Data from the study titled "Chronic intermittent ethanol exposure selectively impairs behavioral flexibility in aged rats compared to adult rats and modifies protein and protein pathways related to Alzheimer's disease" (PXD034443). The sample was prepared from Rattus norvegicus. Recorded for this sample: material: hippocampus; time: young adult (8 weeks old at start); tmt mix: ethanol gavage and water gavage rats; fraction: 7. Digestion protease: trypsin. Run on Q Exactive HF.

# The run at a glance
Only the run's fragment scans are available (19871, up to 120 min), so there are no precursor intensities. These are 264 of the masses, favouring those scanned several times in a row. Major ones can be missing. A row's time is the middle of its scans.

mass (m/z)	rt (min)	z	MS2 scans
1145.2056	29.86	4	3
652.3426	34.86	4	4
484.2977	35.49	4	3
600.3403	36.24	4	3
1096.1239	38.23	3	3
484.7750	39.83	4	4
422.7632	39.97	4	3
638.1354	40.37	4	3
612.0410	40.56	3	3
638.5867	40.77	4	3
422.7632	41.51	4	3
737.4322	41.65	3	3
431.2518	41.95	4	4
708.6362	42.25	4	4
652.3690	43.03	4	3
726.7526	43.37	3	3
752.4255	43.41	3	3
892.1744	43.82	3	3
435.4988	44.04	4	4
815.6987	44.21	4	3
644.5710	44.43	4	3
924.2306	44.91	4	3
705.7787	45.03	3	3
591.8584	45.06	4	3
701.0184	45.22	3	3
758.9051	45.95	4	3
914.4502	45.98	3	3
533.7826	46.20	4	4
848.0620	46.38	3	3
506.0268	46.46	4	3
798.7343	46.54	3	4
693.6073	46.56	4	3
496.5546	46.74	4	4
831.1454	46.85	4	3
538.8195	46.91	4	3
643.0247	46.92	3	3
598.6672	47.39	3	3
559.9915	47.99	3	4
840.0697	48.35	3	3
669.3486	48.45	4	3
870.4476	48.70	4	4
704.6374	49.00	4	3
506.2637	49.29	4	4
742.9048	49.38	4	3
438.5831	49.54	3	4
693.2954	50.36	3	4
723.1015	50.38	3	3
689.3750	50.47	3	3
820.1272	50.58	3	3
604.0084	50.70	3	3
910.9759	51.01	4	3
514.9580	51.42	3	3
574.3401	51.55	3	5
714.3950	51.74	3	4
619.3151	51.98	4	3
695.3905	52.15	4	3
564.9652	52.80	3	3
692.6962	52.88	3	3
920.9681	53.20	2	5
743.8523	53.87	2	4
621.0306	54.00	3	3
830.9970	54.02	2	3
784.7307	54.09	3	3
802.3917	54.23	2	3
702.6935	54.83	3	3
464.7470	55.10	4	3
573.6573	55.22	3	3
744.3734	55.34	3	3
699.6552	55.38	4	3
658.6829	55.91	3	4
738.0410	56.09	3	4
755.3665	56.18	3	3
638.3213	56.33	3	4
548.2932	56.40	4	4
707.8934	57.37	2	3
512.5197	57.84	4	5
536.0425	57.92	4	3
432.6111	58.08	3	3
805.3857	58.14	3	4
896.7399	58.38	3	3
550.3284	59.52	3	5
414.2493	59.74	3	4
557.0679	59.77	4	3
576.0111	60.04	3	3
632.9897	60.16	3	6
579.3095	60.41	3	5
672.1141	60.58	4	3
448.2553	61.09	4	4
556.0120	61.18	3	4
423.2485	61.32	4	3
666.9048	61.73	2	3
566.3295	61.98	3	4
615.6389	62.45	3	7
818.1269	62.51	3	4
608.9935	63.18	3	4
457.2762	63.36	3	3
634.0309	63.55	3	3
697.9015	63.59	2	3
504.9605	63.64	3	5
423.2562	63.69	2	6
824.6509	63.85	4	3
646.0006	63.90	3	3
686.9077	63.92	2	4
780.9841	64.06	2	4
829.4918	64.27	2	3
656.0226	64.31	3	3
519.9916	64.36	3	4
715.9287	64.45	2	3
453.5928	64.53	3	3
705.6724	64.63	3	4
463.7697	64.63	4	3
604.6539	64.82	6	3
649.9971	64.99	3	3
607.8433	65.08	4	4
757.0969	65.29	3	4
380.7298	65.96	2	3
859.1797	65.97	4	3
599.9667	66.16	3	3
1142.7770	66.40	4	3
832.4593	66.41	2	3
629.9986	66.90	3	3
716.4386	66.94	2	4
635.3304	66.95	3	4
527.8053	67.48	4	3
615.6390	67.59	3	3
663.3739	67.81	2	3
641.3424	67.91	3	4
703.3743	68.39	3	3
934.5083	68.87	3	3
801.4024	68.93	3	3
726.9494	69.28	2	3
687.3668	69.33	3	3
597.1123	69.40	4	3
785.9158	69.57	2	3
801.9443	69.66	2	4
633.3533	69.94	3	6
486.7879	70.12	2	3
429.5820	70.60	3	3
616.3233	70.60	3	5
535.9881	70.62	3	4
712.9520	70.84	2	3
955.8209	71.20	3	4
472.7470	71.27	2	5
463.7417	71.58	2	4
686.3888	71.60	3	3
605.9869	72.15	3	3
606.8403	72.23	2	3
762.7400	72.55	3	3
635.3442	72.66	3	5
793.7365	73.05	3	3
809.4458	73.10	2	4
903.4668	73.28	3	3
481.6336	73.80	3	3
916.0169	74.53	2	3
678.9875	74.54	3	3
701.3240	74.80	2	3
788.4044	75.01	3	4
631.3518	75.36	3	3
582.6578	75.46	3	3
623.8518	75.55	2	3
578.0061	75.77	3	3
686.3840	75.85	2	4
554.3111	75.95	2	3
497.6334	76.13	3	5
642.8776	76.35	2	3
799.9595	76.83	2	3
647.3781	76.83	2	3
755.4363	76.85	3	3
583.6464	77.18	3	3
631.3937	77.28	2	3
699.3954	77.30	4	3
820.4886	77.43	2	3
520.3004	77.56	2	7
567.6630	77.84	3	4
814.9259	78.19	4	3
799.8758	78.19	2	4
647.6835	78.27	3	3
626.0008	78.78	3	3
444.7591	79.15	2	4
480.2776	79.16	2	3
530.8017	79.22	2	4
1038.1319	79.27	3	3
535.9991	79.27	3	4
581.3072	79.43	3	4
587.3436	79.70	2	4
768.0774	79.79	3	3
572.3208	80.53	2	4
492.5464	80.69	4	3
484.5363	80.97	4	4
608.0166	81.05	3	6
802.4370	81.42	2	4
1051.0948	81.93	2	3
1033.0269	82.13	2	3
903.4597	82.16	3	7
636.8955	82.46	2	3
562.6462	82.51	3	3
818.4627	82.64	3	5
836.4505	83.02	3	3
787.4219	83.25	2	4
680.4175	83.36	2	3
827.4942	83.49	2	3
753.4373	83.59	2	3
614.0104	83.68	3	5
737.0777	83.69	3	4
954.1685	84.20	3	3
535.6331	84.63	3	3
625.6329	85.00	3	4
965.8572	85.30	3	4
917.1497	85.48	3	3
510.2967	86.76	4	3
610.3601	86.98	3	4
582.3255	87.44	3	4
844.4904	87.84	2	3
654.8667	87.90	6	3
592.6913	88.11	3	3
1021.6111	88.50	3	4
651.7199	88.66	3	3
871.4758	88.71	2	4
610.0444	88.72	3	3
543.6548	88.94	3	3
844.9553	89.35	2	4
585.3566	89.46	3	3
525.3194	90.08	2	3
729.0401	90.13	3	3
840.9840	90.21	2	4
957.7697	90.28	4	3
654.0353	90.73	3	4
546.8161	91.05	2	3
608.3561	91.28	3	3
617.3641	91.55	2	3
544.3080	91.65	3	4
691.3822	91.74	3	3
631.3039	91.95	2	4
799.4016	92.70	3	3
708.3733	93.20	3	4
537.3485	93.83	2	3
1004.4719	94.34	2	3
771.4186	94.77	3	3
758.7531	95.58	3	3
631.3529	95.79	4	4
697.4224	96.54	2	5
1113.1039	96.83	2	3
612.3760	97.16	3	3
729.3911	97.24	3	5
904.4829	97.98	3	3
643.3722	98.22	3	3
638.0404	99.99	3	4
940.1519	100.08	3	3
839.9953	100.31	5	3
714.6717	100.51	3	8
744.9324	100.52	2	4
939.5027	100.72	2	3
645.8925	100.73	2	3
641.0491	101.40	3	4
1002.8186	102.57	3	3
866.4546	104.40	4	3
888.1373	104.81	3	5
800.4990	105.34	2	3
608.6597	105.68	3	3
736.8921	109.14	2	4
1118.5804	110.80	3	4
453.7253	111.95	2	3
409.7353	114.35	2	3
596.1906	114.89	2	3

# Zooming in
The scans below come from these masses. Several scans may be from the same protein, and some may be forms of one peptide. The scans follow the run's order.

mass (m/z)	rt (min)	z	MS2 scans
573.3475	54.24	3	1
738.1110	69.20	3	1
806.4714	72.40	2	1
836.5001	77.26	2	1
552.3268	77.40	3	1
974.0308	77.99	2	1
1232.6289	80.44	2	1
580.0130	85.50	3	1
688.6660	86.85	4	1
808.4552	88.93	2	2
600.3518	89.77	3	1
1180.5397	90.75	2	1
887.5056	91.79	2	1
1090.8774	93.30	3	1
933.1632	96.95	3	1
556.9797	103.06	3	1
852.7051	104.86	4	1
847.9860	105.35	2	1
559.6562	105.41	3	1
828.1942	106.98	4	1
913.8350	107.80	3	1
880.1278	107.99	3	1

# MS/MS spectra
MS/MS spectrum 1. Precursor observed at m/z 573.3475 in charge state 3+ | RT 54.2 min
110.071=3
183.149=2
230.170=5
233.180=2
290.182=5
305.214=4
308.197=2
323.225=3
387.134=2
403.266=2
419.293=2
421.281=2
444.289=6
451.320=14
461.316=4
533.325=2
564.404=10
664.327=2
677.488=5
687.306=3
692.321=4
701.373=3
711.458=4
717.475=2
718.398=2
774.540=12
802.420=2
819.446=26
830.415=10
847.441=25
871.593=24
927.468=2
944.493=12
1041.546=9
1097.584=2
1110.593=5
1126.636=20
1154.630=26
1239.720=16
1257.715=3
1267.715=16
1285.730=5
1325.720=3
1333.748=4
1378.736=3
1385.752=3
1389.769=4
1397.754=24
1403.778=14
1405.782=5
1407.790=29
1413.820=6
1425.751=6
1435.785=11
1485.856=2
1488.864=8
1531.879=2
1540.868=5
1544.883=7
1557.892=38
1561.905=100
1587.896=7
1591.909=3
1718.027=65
Likeliest peptide: (tmtpro)-RPC(cam)EPPLIK(tmtpro)
Estimated probability: 0.99
From: 25/26-hydroxycholesterol 7alpha-hydroxylase (Cyp7b1, A6IHA6)
Fragment assignments: 451.320 y(1) | 564.404 y(2) | 677.488 y(3) | 774.540 y(4) | 871.593 y(5) | 1257.715 y(8) | 461.316 b(1) | 718.398 b(3) | 847.441 b(4) | 944.493 b(5) | 1041.546 b(6) | 1154.630 b(7) | 1267.715 b(8) | 701.373 b(3)-NH3 | 830.415 b(4)-NH3 | 927.468 b(5)-NH3 | 819.446 a(4) | 1126.636 a(7) | 1239.720 a(8) | 1718.027 precursor | 308.197 internal PPL | 387.134 internal PC(cam)E | 421.281 internal PPLI | 305.214 cleaved tag

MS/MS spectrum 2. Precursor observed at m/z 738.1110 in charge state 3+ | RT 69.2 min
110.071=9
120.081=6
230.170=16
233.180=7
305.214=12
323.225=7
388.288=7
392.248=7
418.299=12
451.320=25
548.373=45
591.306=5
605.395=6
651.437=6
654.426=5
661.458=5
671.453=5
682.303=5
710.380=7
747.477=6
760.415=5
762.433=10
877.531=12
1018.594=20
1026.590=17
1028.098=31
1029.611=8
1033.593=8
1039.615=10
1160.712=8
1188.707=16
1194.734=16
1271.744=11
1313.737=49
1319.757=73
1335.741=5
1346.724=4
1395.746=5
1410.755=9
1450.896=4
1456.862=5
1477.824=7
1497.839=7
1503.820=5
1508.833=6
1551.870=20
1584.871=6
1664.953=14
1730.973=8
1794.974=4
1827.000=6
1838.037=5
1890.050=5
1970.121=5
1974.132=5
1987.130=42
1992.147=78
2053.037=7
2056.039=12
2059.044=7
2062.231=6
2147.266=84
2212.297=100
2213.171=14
Likeliest peptide: (tmtpro)-SQLEK(tmtpro)PMEIPK(tmtpro)
Estimated probability: 0.99
From: Type II inositol 1,4,5-trisphosphate 5-phosphatase (Inpp5b, D4A2N2)
Fragment assignments: 451.320 y(1) | 548.373 y(2) | 661.458 y(3) | 1018.594 y(6) | 1450.896 y(7) | 392.248 b(1) | 762.433 b(4) | 1194.734 b(5) | 1551.870 b(8) | 1664.953 b(9) | 605.395 a(3) | 305.214 cleaved tag

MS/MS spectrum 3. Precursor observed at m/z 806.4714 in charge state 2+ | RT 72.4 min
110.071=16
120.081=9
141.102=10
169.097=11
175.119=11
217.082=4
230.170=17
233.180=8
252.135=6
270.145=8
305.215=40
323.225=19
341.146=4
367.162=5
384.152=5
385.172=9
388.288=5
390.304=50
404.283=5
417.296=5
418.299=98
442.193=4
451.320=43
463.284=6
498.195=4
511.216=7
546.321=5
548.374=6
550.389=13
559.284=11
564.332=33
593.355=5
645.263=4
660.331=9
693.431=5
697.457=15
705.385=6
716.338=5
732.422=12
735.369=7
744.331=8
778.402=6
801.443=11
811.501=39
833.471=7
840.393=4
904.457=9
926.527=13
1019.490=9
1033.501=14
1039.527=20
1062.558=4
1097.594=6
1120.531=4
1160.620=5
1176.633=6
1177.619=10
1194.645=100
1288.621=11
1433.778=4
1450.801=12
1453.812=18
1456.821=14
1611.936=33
Likeliest peptide: (tmtpro)-IPGNN(deam)NFVK(tmtpro)
Estimated probability: 0.99
From: Glycerol kinase (Gk, Q63060)
Fragment assignments: 451.320 y(1) | 550.389 y(2) | 697.457 y(3) | 811.501 y(4) | 926.527 y(5) | 1097.594 y(7) | 1194.645 y(8) | 418.299 b(1) | 801.443 b(5) | 1062.558 b(7) | 1177.619 y(8)-NH3 | 390.304 a(1) | 1611.936 precursor | 384.152 internal PGNN(deam) | 498.195 internal PGNN(deam)N | 645.263 internal PGNN(deam)NF | 120.081 imm(F) | 305.215 cleaved tag

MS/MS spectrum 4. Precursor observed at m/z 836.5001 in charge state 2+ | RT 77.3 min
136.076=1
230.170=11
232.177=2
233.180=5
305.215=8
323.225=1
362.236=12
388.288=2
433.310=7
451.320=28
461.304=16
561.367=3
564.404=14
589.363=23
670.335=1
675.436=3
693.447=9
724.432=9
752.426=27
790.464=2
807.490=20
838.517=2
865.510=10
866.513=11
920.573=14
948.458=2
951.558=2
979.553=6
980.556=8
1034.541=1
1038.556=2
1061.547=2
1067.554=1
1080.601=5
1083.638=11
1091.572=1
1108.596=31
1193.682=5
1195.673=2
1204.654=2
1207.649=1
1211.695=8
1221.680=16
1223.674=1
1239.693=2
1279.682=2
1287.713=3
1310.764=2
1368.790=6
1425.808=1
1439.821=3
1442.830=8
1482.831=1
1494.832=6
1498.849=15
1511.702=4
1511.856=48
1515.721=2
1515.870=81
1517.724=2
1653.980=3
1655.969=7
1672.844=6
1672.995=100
Likeliest peptide: (tmtpro)-GVQYLNEIK(tmtpro)
Estimated probability: 0.99
From: Elongation factor 2 (Eef2, P05197)
Fragment assignments: 451.320 y(1) | 564.404 y(2) | 693.447 y(3) | 807.490 y(4) | 920.573 y(5) | 1083.638 y(6) | 1211.695 y(7) | 1310.764 y(8) | 362.236 b(1) | 461.304 b(2) | 589.363 b(3) | 752.426 b(4) | 865.510 b(5) | 979.553 b(6) | 1108.596 b(7) | 1221.680 b(8) | 675.436 y(3)-H2O | 790.464 y(4)-NH3 | 1193.682 y(7)-H2O | 1091.572 b(7)-NH3 | 1204.654 b(8)-NH3 | 433.310 a(2) | 561.367 a(3) | 724.432 a(4) | 951.558 a(6) | 1080.601 a(7) | 136.076 imm(Y) | 305.215 cleaved tag | 866.513 b(5) 13C

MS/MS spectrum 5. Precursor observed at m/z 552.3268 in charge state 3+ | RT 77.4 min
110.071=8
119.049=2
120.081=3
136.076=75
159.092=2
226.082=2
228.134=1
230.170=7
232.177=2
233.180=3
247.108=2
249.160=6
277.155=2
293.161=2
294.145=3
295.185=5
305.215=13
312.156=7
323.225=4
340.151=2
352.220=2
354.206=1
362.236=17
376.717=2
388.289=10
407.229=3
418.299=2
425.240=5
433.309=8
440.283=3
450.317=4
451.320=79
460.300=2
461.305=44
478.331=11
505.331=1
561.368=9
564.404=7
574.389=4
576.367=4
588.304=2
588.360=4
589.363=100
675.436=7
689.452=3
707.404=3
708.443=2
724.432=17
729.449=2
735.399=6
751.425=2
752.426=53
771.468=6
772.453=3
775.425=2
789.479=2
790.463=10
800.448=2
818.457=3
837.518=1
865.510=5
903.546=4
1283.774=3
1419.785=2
Against scan 4, this peptide measures about 17.03 Da lighter. Shared peaks include that scan's b(1), b(2), b(3), b(4), b(5), y(1) and y(2). Shifted by that mass: scan 4's y(4) to 790.463, y(5) to 903.546.
Likeliest peptide: (tmtpro)-GVQYLN(-nh3)EIK(tmtpro)
Estimated probability: 0.75
Other contenders: something unlisted [0.25]
From: Elongation factor 2 (Eef2, P05197), if the peptide is right
Fragment assignments: 451.320 y(1) | 564.404 y(2) | 790.463 y(4) | 903.546 y(5) | 362.236 b(1) | 461.305 b(2) | 589.363 b(3) | 752.426 b(4) | 865.510 b(5) | 675.436 y(3)-H2O | 772.453 y(4)-H2O | 735.399 b(4)-NH3 | 433.309 a(2) | 561.368 a(3) | 724.432 a(4) | 837.518 a(5) | 228.134 internal VQ | 249.160 internal YL-CO | 277.155 internal YL | 340.151 internal LN(-nh3)E | 136.076 imm(Y) | 305.215 cleaved tag

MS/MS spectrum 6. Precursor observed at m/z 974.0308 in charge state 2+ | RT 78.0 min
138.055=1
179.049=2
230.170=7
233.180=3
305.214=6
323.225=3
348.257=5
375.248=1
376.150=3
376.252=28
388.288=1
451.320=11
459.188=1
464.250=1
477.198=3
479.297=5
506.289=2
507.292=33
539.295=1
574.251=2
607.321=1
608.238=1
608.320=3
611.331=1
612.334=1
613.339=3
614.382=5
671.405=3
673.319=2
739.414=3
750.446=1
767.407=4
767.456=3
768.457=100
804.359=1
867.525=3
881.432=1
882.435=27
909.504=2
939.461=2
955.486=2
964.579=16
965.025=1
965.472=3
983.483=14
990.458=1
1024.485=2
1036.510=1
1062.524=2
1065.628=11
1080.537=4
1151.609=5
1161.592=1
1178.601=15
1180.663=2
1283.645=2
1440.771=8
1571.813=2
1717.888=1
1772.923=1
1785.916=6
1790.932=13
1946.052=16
Likeliest peptide: (tmtpro)-AMPYDTPVPGYK(tmtpro)
Estimated probability: 0.99
From: Glycogen phosphorylase, brain form (Pygb, P53534)
Fragment assignments: 451.320 y(1) | 614.382 y(2) | 671.405 y(3) | 768.457 y(4) | 867.525 y(5) | 964.579 y(6) | 1065.628 y(7) | 1180.663 y(8) | 1440.771 y(10) | 1571.813 y(11) | 376.252 b(1) | 507.292 b(2) | 767.407 b(4) | 882.435 b(5) | 983.483 b(6) | 1080.537 b(7) | 750.446 y(4)-H2O | 965.472 b(6)-H2O | 1062.524 b(7)-H2O | 1161.592 b(8)-H2O | 348.257 a(1) | 479.297 a(2) | 739.414 a(4) | 955.486 a(6) | 965.025 precursor-H2O^2 | 376.150 internal PYD | 477.198 internal PYDT | 574.251 internal PYDTP | 673.319 internal PYDTPV | 305.214 cleaved tag

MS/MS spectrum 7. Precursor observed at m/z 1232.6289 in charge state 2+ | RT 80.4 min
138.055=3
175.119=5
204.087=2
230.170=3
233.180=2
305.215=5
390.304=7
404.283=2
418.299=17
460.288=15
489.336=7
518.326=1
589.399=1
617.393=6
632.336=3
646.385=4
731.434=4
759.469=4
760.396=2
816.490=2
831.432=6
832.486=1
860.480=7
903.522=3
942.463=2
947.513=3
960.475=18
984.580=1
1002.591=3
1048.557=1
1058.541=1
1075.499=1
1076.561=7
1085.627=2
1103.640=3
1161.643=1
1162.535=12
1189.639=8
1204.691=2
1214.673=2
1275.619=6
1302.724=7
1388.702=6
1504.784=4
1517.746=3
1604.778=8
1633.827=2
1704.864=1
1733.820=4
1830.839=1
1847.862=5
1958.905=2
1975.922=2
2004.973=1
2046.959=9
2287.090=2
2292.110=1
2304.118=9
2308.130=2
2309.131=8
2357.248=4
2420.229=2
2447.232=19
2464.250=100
Likeliest peptide: (tmtpro)-IAQNESELISDEAQGDTALR
Estimated probability: 0.99
From: Unconventional myosin-VI (Myo6, A0A8I6ACM8)
Fragment assignments: 175.119 y(1) | 460.288 y(4) | 632.336 y(6) | 760.396 y(7) | 831.432 y(8) | 960.475 y(9) | 1075.499 y(10) | 1162.535 y(11) | 1275.619 y(12) | 1388.702 y(13) | 1517.746 y(14) | 1604.778 y(15) | 1733.820 y(16) | 1847.862 y(17) | 1975.922 y(18) | 2046.959 y(19) | 418.299 b(1) | 489.336 b(2) | 617.393 b(3) | 731.434 b(4) | 860.480 b(5) | 947.513 b(6) | 1076.561 b(7) | 1189.639 b(8) | 1302.724 b(9) | 1504.784 b(11) | 1633.827 b(12) | 1704.864 b(13) | 2004.973 b(16) | 942.463 y(9)-H2O | 1830.839 y(17)-NH3 | 1958.905 y(18)-NH3 | 1058.541 b(7)-H2O | 390.304 a(1) | 589.399 a(3) | 832.486 a(5) | 1048.557 a(7) | 1161.643 a(8) | 2464.250 precursor | 305.215 cleaved tag

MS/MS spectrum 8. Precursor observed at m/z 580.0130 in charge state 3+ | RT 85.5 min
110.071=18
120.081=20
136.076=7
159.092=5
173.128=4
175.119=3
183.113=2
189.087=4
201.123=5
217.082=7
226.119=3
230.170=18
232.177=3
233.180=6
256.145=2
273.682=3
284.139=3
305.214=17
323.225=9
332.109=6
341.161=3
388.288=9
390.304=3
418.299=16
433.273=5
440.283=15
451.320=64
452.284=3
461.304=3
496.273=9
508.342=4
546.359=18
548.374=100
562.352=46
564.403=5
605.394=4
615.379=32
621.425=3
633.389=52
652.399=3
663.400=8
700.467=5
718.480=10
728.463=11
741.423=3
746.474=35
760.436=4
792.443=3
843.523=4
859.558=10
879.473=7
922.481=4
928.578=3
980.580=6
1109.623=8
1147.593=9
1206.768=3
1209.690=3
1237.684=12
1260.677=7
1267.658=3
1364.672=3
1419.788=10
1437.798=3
Likeliest peptide: (tmtpro)-IQSILSEDPK(tmtpro)
Estimated probability: 0.99
From: Serum paraoxonase/arylesterase 1 (Pon1, P55159)
Fragment assignments: 451.320 y(1) | 548.374 y(2) | 663.400 y(3) | 792.443 y(4) | 879.473 y(5) | 418.299 b(1) | 546.359 b(2) | 633.389 b(3) | 746.474 b(4) | 859.558 b(5) | 615.379 b(3)-H2O | 728.463 b(4)-H2O | 928.578 b(6)-H2O | 390.304 a(1) | 605.394 a(3) | 718.480 a(4) | 173.128 internal SI-CO | 183.113 internal SI-H2O | 189.087 internal SE-CO | 201.123 internal SI | 217.082 internal SE | 332.109 internal SED | 305.214 cleaved tag

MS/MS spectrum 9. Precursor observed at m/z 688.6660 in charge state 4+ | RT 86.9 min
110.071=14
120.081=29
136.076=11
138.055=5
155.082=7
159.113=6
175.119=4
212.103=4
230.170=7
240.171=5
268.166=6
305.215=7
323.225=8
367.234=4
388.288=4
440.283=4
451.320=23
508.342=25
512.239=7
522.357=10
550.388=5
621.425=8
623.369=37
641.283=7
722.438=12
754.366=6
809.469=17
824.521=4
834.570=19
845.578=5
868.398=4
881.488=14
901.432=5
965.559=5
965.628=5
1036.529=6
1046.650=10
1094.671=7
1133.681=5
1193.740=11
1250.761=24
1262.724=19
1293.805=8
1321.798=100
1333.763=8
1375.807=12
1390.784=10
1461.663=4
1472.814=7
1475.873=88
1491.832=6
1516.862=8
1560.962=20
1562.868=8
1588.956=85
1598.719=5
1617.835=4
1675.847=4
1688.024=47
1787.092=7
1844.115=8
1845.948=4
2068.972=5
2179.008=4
Likeliest peptide: (tmtpro)-IK(tmtpro)DEVGAPGIVVGVSVDGK(tmtpro)
Estimated probability: 0.99
From: Serine beta-lactamase-like protein LACTB, mitochondrial (Lactb, D3ZFJ6)
Fragment assignments: 451.320 y(1) | 508.342 y(2) | 623.369 y(3) | 722.438 y(4) | 809.469 y(5) | 965.559 y(7) | 965.628 b(3) | 1094.671 b(4) | 1193.740 b(5) | 1250.761 b(6) | 1321.798 b(7) | 1475.873 b(9) | 1588.956 b(10) | 1688.024 b(11) | 1787.092 b(12) | 1844.115 b(13) | 1293.805 a(7) | 1560.962 a(10) | 155.082 internal PG | 268.166 internal PGI | 367.234 internal PGIV | 305.215 cleaved tag

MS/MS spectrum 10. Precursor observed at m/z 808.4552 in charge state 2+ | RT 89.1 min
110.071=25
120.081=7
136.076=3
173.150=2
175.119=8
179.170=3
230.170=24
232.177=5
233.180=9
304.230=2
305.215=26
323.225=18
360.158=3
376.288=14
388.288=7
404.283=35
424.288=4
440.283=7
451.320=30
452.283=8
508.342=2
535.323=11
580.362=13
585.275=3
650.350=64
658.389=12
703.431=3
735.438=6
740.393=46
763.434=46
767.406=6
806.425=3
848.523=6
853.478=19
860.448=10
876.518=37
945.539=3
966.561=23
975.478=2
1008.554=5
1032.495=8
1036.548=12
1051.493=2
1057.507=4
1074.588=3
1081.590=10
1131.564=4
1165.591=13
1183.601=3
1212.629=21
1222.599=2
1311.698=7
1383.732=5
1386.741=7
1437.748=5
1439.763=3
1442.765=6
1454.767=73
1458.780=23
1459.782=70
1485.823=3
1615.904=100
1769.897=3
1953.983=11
Likeliest peptide: (tmtpro)-VMDLIC(cam)EK(tmtpro)
Estimated probability: 0.99
From: Ankyrin repeat and MYND domain-containing protein 2 (Ankmy2, A0A0G2K8N6)
Fragment assignments: 451.320 y(1) | 580.362 y(2) | 740.393 y(3) | 853.478 y(4) | 966.561 y(5) | 1081.590 y(6) | 1212.629 y(7) | 404.283 b(1) | 535.323 b(2) | 650.350 b(3) | 763.434 b(4) | 876.518 b(5) | 1036.548 b(6) | 1165.591 b(7) | 376.288 a(1) | 735.438 a(4) | 848.523 a(5) | 1008.554 a(6) | 1615.904 precursor | 360.158 internal MDL | 305.215 cleaved tag

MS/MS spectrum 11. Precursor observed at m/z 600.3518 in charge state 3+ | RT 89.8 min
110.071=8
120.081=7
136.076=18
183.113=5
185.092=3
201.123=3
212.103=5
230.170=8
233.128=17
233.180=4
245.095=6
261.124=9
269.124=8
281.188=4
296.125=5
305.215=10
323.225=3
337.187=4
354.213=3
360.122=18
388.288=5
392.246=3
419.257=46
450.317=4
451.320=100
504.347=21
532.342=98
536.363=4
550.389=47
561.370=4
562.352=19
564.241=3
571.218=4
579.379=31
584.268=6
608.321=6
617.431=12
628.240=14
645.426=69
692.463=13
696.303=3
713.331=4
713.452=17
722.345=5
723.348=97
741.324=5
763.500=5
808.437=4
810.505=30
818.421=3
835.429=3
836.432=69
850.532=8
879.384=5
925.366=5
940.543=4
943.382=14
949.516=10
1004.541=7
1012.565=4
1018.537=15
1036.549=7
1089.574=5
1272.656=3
Likeliest peptide: (tmtpro)-SSEDLLSALQK(tmtpro)
Estimated probability: 0.99
From: Unconventional myosin-VI (Myo6, A0A8I6ACM8)
Fragment assignments: 451.320 y(1) | 579.379 y(2) | 692.463 y(3) | 763.500 y(4) | 850.532 y(5) | 392.246 b(1) | 608.321 b(3) | 723.348 b(4) | 836.432 b(5) | 949.516 b(6) | 1036.549 b(7) | 561.370 y(2)-H2O | 562.352 y(2)-NH3 | 818.421 b(5)-H2O | 1018.537 b(7)-H2O | 1089.574 b(8)-H2O | 808.437 a(5) | 305.215 cleaved tag

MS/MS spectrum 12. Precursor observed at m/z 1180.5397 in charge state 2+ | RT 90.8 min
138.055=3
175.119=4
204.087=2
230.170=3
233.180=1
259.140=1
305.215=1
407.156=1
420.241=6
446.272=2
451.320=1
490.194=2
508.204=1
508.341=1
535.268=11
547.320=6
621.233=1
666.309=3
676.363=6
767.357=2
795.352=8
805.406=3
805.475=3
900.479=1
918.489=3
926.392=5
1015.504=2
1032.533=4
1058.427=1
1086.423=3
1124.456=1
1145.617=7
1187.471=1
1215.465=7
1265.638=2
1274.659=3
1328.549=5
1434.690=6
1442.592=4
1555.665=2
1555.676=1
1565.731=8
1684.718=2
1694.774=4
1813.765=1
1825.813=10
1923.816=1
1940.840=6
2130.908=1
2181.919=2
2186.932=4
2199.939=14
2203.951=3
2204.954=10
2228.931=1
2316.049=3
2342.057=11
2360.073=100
Likeliest peptide: (tmtpro)-DDMEMC(cam)ELNLEETGLTR
Estimated probability: 0.99
From: Unconventional myosin-VI (Myo6, A0A8I6ACM8)
Fragment assignments: 175.119 y(1) | 446.272 y(4) | 547.320 y(5) | 676.363 y(6) | 805.406 y(7) | 918.489 y(8) | 1032.533 y(9) | 1145.617 y(10) | 1274.659 y(11) | 1434.690 y(12) | 1565.731 y(13) | 1694.774 y(14) | 1825.813 y(15) | 1940.840 y(16) | 420.241 b(1) | 535.268 b(2) | 666.309 b(3) | 795.352 b(4) | 926.392 b(5) | 1086.423 b(6) | 1215.465 b(7) | 1328.549 b(8) | 1442.592 b(9) | 1555.676 b(10) | 1684.718 b(11) | 1813.765 b(12) | 259.140 y(2)-NH3 | 900.479 y(8)-H2O | 1015.504 y(9)-NH3 | 1923.816 y(16)-NH3 | 767.357 a(4) | 1058.427 a(6) | 1187.471 a(7) | 2360.073 precursor | 305.215 cleaved tag

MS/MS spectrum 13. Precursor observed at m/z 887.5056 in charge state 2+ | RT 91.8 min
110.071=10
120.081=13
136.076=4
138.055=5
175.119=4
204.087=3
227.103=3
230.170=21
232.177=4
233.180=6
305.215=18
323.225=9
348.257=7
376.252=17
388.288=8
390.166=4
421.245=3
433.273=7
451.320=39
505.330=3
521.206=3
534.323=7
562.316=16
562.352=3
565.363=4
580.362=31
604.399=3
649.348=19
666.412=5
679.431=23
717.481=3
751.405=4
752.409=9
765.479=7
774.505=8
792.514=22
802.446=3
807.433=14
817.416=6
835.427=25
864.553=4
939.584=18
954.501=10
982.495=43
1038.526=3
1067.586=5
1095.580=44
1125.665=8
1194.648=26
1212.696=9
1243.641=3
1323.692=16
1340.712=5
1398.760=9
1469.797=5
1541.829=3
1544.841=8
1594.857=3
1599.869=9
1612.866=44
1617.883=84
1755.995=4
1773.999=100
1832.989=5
Likeliest peptide: (tmtpro)-AGESWFLVEK(tmtpro)
Estimated probability: 0.99
From: ubiquitinyl hydrolase 1 (Usp11, A0A8L2QN44)
Fragment assignments: 451.320 y(1) | 580.362 y(2) | 679.431 y(3) | 792.514 y(4) | 939.584 y(5) | 1125.665 y(6) | 1212.696 y(7) | 1398.760 y(9) | 376.252 b(1) | 433.273 b(2) | 562.316 b(3) | 649.348 b(4) | 835.427 b(5) | 982.495 b(6) | 1095.580 b(7) | 1194.648 b(8) | 1323.692 b(9) | 562.352 y(2)-H2O | 774.505 y(4)-H2O | 817.416 b(5)-H2O | 348.257 a(1) | 534.323 a(3) | 807.433 a(5) | 954.501 a(6) | 1067.586 a(7) | 1773.999 precursor | 120.081 imm(F) | 305.215 cleaved tag

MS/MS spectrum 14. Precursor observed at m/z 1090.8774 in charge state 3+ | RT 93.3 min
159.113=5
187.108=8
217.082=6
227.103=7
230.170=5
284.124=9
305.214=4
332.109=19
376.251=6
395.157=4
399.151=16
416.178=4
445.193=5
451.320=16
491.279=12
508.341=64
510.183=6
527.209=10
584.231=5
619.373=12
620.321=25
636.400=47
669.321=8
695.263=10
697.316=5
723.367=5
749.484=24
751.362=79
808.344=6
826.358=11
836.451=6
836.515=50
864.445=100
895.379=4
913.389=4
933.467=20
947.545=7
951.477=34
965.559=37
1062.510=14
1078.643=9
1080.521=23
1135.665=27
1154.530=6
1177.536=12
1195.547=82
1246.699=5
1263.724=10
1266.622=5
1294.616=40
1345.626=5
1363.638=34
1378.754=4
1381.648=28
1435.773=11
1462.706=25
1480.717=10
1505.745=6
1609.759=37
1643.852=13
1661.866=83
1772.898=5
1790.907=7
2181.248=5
Likeliest peptide: (tmtpro)-ADEMLSEDVSVEPEGDQGLESLQGK(tmtpro)
Estimated probability: 0.99
From: Serine/threonine-protein kinase WNK1 (Wnk1, Q9JIH7)
Fragment assignments: 451.320 y(1) | 508.341 y(2) | 636.400 y(3) | 749.484 y(4) | 836.515 y(5) | 965.559 y(6) | 1078.643 y(7) | 1135.665 y(8) | 1263.724 y(9) | 1378.754 y(10) | 1435.773 y(11) | 1661.866 y(13) | 1790.907 y(14) | 376.251 b(1) | 491.279 b(2) | 620.321 b(3) | 751.362 b(4) | 864.445 b(5) | 951.477 b(6) | 1080.521 b(7) | 1195.547 b(8) | 1294.616 b(9) | 1381.648 b(10) | 1480.717 b(11) | 1609.759 b(12) | 619.373 y(3)-NH3 | 947.545 y(6)-H2O | 1246.699 y(9)-NH3 | 1643.852 y(13)-H2O | 1772.898 y(14)-H2O | 933.467 b(6)-H2O | 1062.510 b(7)-H2O | 1177.536 b(8)-H2O | 1363.638 b(10)-H2O | 1462.706 b(11)-H2O | 723.367 a(4) | 836.451 a(5) | 1266.622 a(9) | 159.113 internal VS-CO | 187.108 internal VS | 217.082 internal SE | 227.103 internal EP | 284.124 internal PEG | 332.109 internal SED | 399.151 internal PEGD | 445.193 internal LSED | 527.209 internal PEGDQ | 584.231 internal PEGDQG | 305.214 cleaved tag

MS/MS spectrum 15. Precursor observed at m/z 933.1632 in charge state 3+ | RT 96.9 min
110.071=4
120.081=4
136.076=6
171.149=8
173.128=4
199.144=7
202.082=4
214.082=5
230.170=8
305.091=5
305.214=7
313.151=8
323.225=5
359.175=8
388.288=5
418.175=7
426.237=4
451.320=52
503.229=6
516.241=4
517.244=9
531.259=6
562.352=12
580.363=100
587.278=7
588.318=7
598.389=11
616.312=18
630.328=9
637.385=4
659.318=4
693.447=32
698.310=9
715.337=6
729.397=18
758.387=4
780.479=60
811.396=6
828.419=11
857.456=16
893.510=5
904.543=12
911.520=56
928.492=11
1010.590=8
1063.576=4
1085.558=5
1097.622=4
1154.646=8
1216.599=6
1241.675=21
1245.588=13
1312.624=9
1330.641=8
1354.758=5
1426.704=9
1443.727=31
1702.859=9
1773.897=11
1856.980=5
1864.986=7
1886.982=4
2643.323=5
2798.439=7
Likeliest peptide: VVC(cam)SGLLQASNSNLISGSVMSIEK(tmtpro)
Estimated probability: 0.99
From: Prenylcysteine oxidase 1 (Pcyox1, Q99ML5)
Fragment assignments: 451.320 y(1) | 580.363 y(2) | 693.447 y(3) | 780.479 y(4) | 911.520 y(5) | 1010.590 y(6) | 1097.622 y(7) | 1154.646 y(8) | 1241.675 y(9) | 1354.758 y(10) | 199.144 b(2) | 359.175 b(3) | 503.229 b(5) | 616.312 b(6) | 729.397 b(7) | 857.456 b(8) | 928.492 b(9) | 1216.599 b(12) | 1330.641 b(13) | 1443.727 b(14) | 1886.982 b(19) | 562.352 y(2)-H2O | 893.510 y(5)-H2O | 1312.624 b(13)-H2O | 1426.704 b(14)-NH3 | 171.149 a(2) | 588.318 a(6) | 202.082 internal SN | 305.091 internal C(cam)SG | 418.175 internal C(cam)SGL | 305.214 cleaved tag

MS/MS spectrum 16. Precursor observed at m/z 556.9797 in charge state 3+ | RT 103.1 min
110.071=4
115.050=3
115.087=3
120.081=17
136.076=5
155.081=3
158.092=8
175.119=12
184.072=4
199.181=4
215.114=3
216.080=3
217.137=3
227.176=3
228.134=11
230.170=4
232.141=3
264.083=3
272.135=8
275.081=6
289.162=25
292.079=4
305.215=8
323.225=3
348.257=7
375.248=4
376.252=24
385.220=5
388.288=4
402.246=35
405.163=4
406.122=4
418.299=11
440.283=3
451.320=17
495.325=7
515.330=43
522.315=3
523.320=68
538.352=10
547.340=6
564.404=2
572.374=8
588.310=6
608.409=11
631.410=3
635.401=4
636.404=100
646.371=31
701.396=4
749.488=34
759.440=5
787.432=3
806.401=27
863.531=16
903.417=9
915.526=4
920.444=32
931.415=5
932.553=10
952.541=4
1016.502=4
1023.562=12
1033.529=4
Likeliest peptide: (tmtpro)-AFLLNC(cam)MLLGGR
Estimated probability: 0.99
From: Phosphatidylinositol 3,4,5-trisphosphate-dependent Rac exchanger 1 protein (Prex1, A0A8I6GLR6)
Fragment assignments: 175.119 y(1) | 232.141 y(2) | 289.162 y(3) | 402.246 y(4) | 515.330 y(5) | 646.371 y(6) | 806.401 y(7) | 920.444 y(8) | 1033.529 y(9) | 376.252 b(1) | 523.320 b(2) | 636.404 b(3) | 749.488 b(4) | 863.531 b(5) | 1023.562 b(6) | 158.092 y(1)-NH3 | 215.114 y(2)-NH3 | 272.135 y(3)-NH3 | 385.220 y(4)-NH3 | 903.417 y(8)-NH3 | 1016.502 y(9)-NH3 | 348.257 a(1) | 495.325 a(2) | 608.409 a(3) | 115.050 internal GG | 199.181 internal LL-CO | 227.176 internal LL | 228.134 internal LN | 264.083 internal C(cam)M-CO | 275.081 internal NC(cam) | 292.079 internal C(cam)M | 405.163 internal C(cam)ML | 406.122 internal NC(cam)M | 120.081 imm(F) | 305.215 cleaved tag

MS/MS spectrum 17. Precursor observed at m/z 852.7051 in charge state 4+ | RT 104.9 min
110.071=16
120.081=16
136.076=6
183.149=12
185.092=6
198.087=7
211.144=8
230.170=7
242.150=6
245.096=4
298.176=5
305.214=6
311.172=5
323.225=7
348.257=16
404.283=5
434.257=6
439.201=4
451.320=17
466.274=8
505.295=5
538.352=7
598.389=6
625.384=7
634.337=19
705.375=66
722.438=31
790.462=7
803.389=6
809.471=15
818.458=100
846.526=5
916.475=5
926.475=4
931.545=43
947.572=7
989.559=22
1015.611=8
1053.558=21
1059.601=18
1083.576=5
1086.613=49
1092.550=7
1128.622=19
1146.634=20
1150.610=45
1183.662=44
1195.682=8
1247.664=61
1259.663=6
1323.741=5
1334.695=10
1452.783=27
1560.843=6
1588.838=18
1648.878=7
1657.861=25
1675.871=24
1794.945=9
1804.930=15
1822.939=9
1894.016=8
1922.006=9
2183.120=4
Likeliest peptide: (tmtpro)-EAEALLQSMGLTTDSPIVPPPM(ox)SPSSK(tmtpro)
Estimated probability: 0.99
From: a variant or close relative of Cytoplasmic dynein 1 intermediate chain 2 (Dync1i2, Q62871)
Fragment assignments: 451.320 y(1) | 538.352 y(2) | 625.384 y(3) | 722.438 y(4) | 809.471 y(5) | 1053.558 y(7) | 1150.610 y(8) | 1247.664 y(9) | 434.257 b(1) | 505.295 b(2) | 634.337 b(3) | 705.375 b(4) | 818.458 b(5) | 931.545 b(6) | 1059.601 b(7) | 1146.634 b(8) | 1334.695 b(10) | 989.559 y(7)-CH4SO | 1086.613 y(8)-CH4SO | 1183.662 y(9)-CH4SO | 1128.622 b(8)-H2O | 1259.663 b(9)-H2O | 790.462 a(5) | 183.149 internal PI-CO | 185.092 internal SP | 211.144 internal PI | 242.150 internal LQ | 245.096 internal PM(ox) | 298.176 internal SPI | 439.201 internal PPPM(ox) | 305.214 cleaved tag

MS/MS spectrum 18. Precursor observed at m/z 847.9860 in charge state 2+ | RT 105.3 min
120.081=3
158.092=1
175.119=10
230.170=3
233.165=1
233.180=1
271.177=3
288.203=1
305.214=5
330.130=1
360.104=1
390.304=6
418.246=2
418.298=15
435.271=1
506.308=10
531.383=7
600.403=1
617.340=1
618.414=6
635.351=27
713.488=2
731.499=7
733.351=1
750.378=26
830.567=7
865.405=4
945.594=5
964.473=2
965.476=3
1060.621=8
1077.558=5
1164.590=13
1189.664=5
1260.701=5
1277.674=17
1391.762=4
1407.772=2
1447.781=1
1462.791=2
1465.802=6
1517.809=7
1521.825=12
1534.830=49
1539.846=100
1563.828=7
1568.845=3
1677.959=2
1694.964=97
Likeliest peptide: (tmtpro)-LLSLVDDEAFIR
Estimated probability: 0.99
From: Glycogen phosphorylase, brain form (Pygb, P53534)
Fragment assignments: 175.119 y(1) | 288.203 y(2) | 435.271 y(3) | 506.308 y(4) | 635.351 y(5) | 750.378 y(6) | 865.405 y(7) | 964.473 y(8) | 1077.558 y(9) | 1164.590 y(10) | 1277.674 y(11) | 418.298 b(1) | 531.383 b(2) | 618.414 b(3) | 731.499 b(4) | 830.567 b(5) | 945.594 b(6) | 1060.621 b(7) | 1189.664 b(8) | 1260.701 b(9) | 1407.772 b(10) | 158.092 y(1)-NH3 | 271.177 y(2)-NH3 | 418.246 y(3)-NH3 | 617.340 y(5)-H2O | 733.351 y(6)-NH3 | 600.403 b(3)-H2O | 713.488 b(4)-H2O | 390.304 a(1) | 1694.964 precursor | 330.130 internal VDD | 360.104 internal DDE | 120.081 imm(F) | 305.214 cleaved tag | 965.476 y(8) 13C

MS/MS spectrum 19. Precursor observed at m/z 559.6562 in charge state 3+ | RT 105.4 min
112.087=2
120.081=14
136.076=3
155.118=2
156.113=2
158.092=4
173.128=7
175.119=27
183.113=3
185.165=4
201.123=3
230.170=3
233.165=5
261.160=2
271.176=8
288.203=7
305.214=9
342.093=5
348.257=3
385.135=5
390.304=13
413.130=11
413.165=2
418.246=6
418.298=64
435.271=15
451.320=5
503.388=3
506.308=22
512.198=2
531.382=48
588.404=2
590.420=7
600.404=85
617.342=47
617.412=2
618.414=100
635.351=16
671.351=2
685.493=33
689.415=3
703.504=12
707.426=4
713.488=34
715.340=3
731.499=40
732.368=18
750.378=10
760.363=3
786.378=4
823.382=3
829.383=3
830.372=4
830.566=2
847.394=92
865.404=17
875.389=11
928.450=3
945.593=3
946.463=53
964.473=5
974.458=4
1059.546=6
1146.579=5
Relative to scan 18, this peptide measures about 18.01 Da lighter. Shared peaks include scan 18's b(4), b(5), b(6), y(1), y(2), y(3), y(4) and y(5). Shifted by that mass: that scan's y(6) to 732.368, y(7) to 847.394, y(8) to 946.463, y(9) to 1059.546, y(10) to 1146.579.
Likeliest peptide: (tmtpro)-LLSLVDD(-h2o)EAFIR
Estimated probability: 0.70
Other contenders: (tmtpro)-LLSLVDDE(-h2o)AFIR [0.20]
Positional isomers that this scan does not fully resolve.
From: Glycogen phosphorylase, brain form (Pygb, P53534)
Fragment assignments (first sequence): 175.119 y(1) | 288.203 y(2) | 435.271 y(3) | 506.308 y(4) | 635.351 y(5) | 732.368 y(6) | 847.394 y(7) | 946.463 y(8) | 1059.546 y(9) | 1146.579 y(10) | 418.298 b(1) | 531.382 b(2) | 618.414 b(3) | 731.499 b(4) | 830.566 b(5) | 945.593 b(6) | 158.092 y(1)-NH3 | 271.176 y(2)-NH3 | 418.246 y(3)-NH3 | 617.342 y(5)-H2O | 715.340 y(6)-NH3 | 829.383 y(7)-H2O | 830.372 y(7)-NH3 | 928.450 y(8)-H2O | 600.404 b(3)-H2O | 713.488 b(4)-H2O | 390.304 a(1) | 503.388 a(2) | 590.420 a(3) | 703.504 a(4) | 173.128 internal LS-CO | 183.113 internal LS-H2O | 201.123 internal LS | 233.165 internal FI-CO | 261.160 internal FI | 342.093 internal DD(-h2o)E | 413.130 internal DD(-h2o)EA | 112.087 imm(R-NH3) | 120.081 imm(F) | 305.214 cleaved tag

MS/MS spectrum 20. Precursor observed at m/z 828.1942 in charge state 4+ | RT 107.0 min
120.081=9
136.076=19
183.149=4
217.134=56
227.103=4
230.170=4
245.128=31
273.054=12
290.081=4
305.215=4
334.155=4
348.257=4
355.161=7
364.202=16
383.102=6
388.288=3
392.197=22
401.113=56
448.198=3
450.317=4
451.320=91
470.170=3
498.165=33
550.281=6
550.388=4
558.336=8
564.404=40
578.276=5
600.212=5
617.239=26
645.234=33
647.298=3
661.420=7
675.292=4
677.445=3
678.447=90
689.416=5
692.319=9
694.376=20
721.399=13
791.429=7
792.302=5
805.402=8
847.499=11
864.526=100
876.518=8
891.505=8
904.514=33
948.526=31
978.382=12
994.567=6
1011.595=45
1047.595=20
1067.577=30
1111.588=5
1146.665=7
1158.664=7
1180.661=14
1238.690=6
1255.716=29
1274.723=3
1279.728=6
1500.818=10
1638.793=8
Likeliest peptide: (tmtpro)-LM(ox)EPIYLVEIQC(cam)PEQVVGGIYGVLNR
Estimated probability: 0.99
From: Elongation factor 2 (Eef2, P05197)
Fragment assignments: 558.336 y(5) | 721.399 y(6) | 891.505 y(8) | 948.526 y(9) | 1047.595 y(10) | 1146.665 y(11) | 1274.723 y(12) | 1500.818 y(14) | 694.376 b(3) | 791.429 b(4) | 904.514 b(5) | 1067.577 b(6) | 1180.661 b(7) | 1279.728 b(8) | 876.518 a(5) | 355.161 internal PEQ | 136.076 imm(Y) | 305.215 cleaved tag

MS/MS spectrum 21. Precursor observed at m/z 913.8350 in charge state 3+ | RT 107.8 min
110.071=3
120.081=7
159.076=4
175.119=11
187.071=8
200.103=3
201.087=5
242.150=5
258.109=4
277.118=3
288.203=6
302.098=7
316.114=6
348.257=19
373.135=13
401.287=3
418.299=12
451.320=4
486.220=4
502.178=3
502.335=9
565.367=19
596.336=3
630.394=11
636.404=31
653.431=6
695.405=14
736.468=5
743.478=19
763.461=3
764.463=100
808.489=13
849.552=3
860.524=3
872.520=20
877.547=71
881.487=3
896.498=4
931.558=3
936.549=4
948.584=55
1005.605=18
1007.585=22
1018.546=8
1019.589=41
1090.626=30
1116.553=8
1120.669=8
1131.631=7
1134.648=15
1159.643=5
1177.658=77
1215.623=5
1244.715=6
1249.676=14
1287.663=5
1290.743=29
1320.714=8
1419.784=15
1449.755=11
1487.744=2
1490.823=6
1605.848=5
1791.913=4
Likeliest peptide: (tmtpro)-LFAQLAGEDAEISAFELQTILR
Estimated probability: 0.99
From: Calpain-2 catalytic subunit (Capn2, Q07009)
Fragment assignments: 175.119 y(1) | 288.203 y(2) | 401.287 y(3) | 502.335 y(4) | 630.394 y(5) | 743.478 y(6) | 872.520 y(7) | 1019.589 y(8) | 1090.626 y(9) | 1177.658 y(10) | 1290.743 y(11) | 1419.784 y(12) | 1490.823 y(13) | 1605.848 y(14) | 1791.913 y(16) | 418.299 b(1) | 565.367 b(2) | 636.404 b(3) | 764.463 b(4) | 877.547 b(5) | 948.584 b(6) | 1005.605 b(7) | 1134.648 b(8) | 1249.676 b(9) | 1320.714 b(10) | 1449.755 b(11) | 1159.643 y(10)-H2O | 860.524 b(5)-NH3 | 931.558 b(6)-NH3 | 736.468 a(4) | 849.552 a(5) | 159.076 internal SA | 187.071 internal GE | 200.103 internal AQ | 201.087 internal AE | 242.150 internal QL | 258.109 internal AGE | 277.118 internal FE | 302.098 internal GED | 316.114 internal EDA | 373.135 internal AGED | 120.081 imm(F)

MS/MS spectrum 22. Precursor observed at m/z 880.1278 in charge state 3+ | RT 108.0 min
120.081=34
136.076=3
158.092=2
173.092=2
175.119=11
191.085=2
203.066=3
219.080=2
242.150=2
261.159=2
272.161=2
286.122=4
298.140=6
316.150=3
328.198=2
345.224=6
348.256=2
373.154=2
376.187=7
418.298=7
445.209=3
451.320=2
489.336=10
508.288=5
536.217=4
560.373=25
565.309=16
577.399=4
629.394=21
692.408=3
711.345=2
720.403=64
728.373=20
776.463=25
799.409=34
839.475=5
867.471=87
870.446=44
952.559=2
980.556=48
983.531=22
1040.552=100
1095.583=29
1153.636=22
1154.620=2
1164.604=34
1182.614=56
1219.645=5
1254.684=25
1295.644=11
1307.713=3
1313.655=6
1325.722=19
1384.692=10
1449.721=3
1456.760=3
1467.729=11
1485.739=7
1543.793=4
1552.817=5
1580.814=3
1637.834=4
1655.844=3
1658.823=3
Likeliest peptide: (tmtpro)-LAAC(cam)FLDSMATLGLAAYGYGIR
Estimated probability: 0.99
From: Glycogen phosphorylase, brain form (Pygb, P53534) (or a close relative)
Fragment assignments: 175.119 y(1) | 345.224 y(3) | 508.288 y(4) | 565.309 y(5) | 728.373 y(6) | 799.409 y(7) | 870.446 y(8) | 983.531 y(9) | 1040.552 y(10) | 1153.636 y(11) | 1254.684 y(12) | 1325.722 y(13) | 1456.760 y(14) | 1543.793 y(15) | 1658.823 y(16) | 418.298 b(1) | 489.336 b(2) | 560.373 b(3) | 720.403 b(4) | 867.471 b(5) | 980.556 b(6) | 1095.583 b(7) | 1182.614 b(8) | 1313.655 b(9) | 1384.692 b(10) | 1485.739 b(11) | 1655.844 b(13) | 158.092 y(1)-NH3 | 328.198 y(3)-NH3 | 711.345 y(6)-NH3 | 1307.713 y(13)-H2O | 1164.604 b(8)-H2O | 1295.644 b(9)-H2O | 1467.729 b(11)-H2O | 1580.814 b(12)-H2O | 1637.834 b(13)-H2O | 692.408 a(4) | 839.475 a(5) | 952.559 a(6) | 1154.620 a(8) | 173.092 internal AT | 191.085 internal SM-CO | 203.066 internal DS | 219.080 internal SM | 242.150 internal GLA | 261.159 internal FL | 272.161 internal TLG | 298.140 internal LDS-H2O | 316.150 internal LDS | 376.187 internal FLD | 536.217 internal C(cam)FLD | 120.081 imm(F) | 136.076 imm(Y)

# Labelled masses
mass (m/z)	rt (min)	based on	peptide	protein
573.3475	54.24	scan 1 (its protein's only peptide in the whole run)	(tmtpro)-RPC(cam)EPPLIK(tmtpro)	Cyp7b1 (rests on one peptide)
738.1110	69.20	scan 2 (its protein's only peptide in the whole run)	(tmtpro)-SQLEK(tmtpro)PMEIPK(tmtpro)	Inpp5b (rests on one peptide)
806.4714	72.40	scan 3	(tmtpro)-IPGNN(deam)NFVK(tmtpro)	Gk
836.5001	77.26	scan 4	(tmtpro)-GVQYLNEIK(tmtpro)	Eef2
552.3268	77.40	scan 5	(tmtpro)-GVQYLN(-nh3)EIK(tmtpro) (uncertain)	Eef2, if the peptide is right
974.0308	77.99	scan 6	(tmtpro)-AMPYDTPVPGYK(tmtpro)	Pygb
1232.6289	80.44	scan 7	(tmtpro)-IAQNESELISDEAQGDTALR	Myo6
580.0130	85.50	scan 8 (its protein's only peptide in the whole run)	(tmtpro)-IQSILSEDPK(tmtpro)	Pon1 (rests on one peptide)
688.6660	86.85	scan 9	(tmtpro)-IK(tmtpro)DEVGAPGIVVGVSVDGK(tmtpro)	Lactb
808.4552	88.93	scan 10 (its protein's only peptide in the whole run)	(tmtpro)-VMDLIC(cam)EK(tmtpro)	Ankmy2 (rests on one peptide)
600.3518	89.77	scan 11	(tmtpro)-SSEDLLSALQK(tmtpro)	Myo6
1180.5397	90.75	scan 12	(tmtpro)-DDMEMC(cam)ELNLEETGLTR	Myo6
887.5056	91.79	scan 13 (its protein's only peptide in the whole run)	(tmtpro)-AGESWFLVEK(tmtpro)	Usp11 (rests on one peptide)
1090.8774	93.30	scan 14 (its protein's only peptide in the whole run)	(tmtpro)-ADEMLSEDVSVEPEGDQGLESLQGK(tmtpro)	Wnk1 (rests on one peptide)
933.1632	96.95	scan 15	VVC(cam)SGLLQASNSNLISGSVMSIEK(tmtpro)	Pcyox1
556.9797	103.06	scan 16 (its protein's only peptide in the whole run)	(tmtpro)-AFLLNC(cam)MLLGGR	Prex1 (rests on one peptide)
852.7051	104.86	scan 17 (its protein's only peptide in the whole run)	(tmtpro)-EAEALLQSMGLTTDSPIVPPPM(ox)SPSSK(tmtpro)	a variant or close relative of Dync1i2 (rests on one peptide)
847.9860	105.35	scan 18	(tmtpro)-LLSLVDDEAFIR	Pygb
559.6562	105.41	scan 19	(tmtpro)-LLSLVDD(-h2o)EAFIR (site uncertain)	Pygb
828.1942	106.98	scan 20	(tmtpro)-LM(ox)EPIYLVEIQC(cam)PEQVVGGIYGVLNR	Eef2
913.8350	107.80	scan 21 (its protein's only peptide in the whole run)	(tmtpro)-LFAQLAGEDAEISAFELQTILR	Capn2 (rests on one peptide)
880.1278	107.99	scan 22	(tmtpro)-LAAC(cam)FLDSMATLGLAAYGYGIR	Pygb (or a close relative)

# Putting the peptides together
- Scans 4 and 20: 2 peptides of Elongation factor 2 (Eef2, P05197). These scans cover residues 668-676 and 740-765 of its 858 residues. Scan 5 may belong here too.
- Scans 6, 18, 19 and 22: 3 peptides of Glycogen phosphorylase, brain form (Pygb, P53534). These scans cover residues 140-161, 224-235 and 522-533 of its 838 residues. 1 of the peptides could also come from a close relative.
- Scans 7, 11 and 12: 3 peptides of Unconventional myosin-VI (Myo6, A0A8I6ACM8). These scans cover residues 905-915, 1016-1035 and 1231-1247 of its 1294 residues.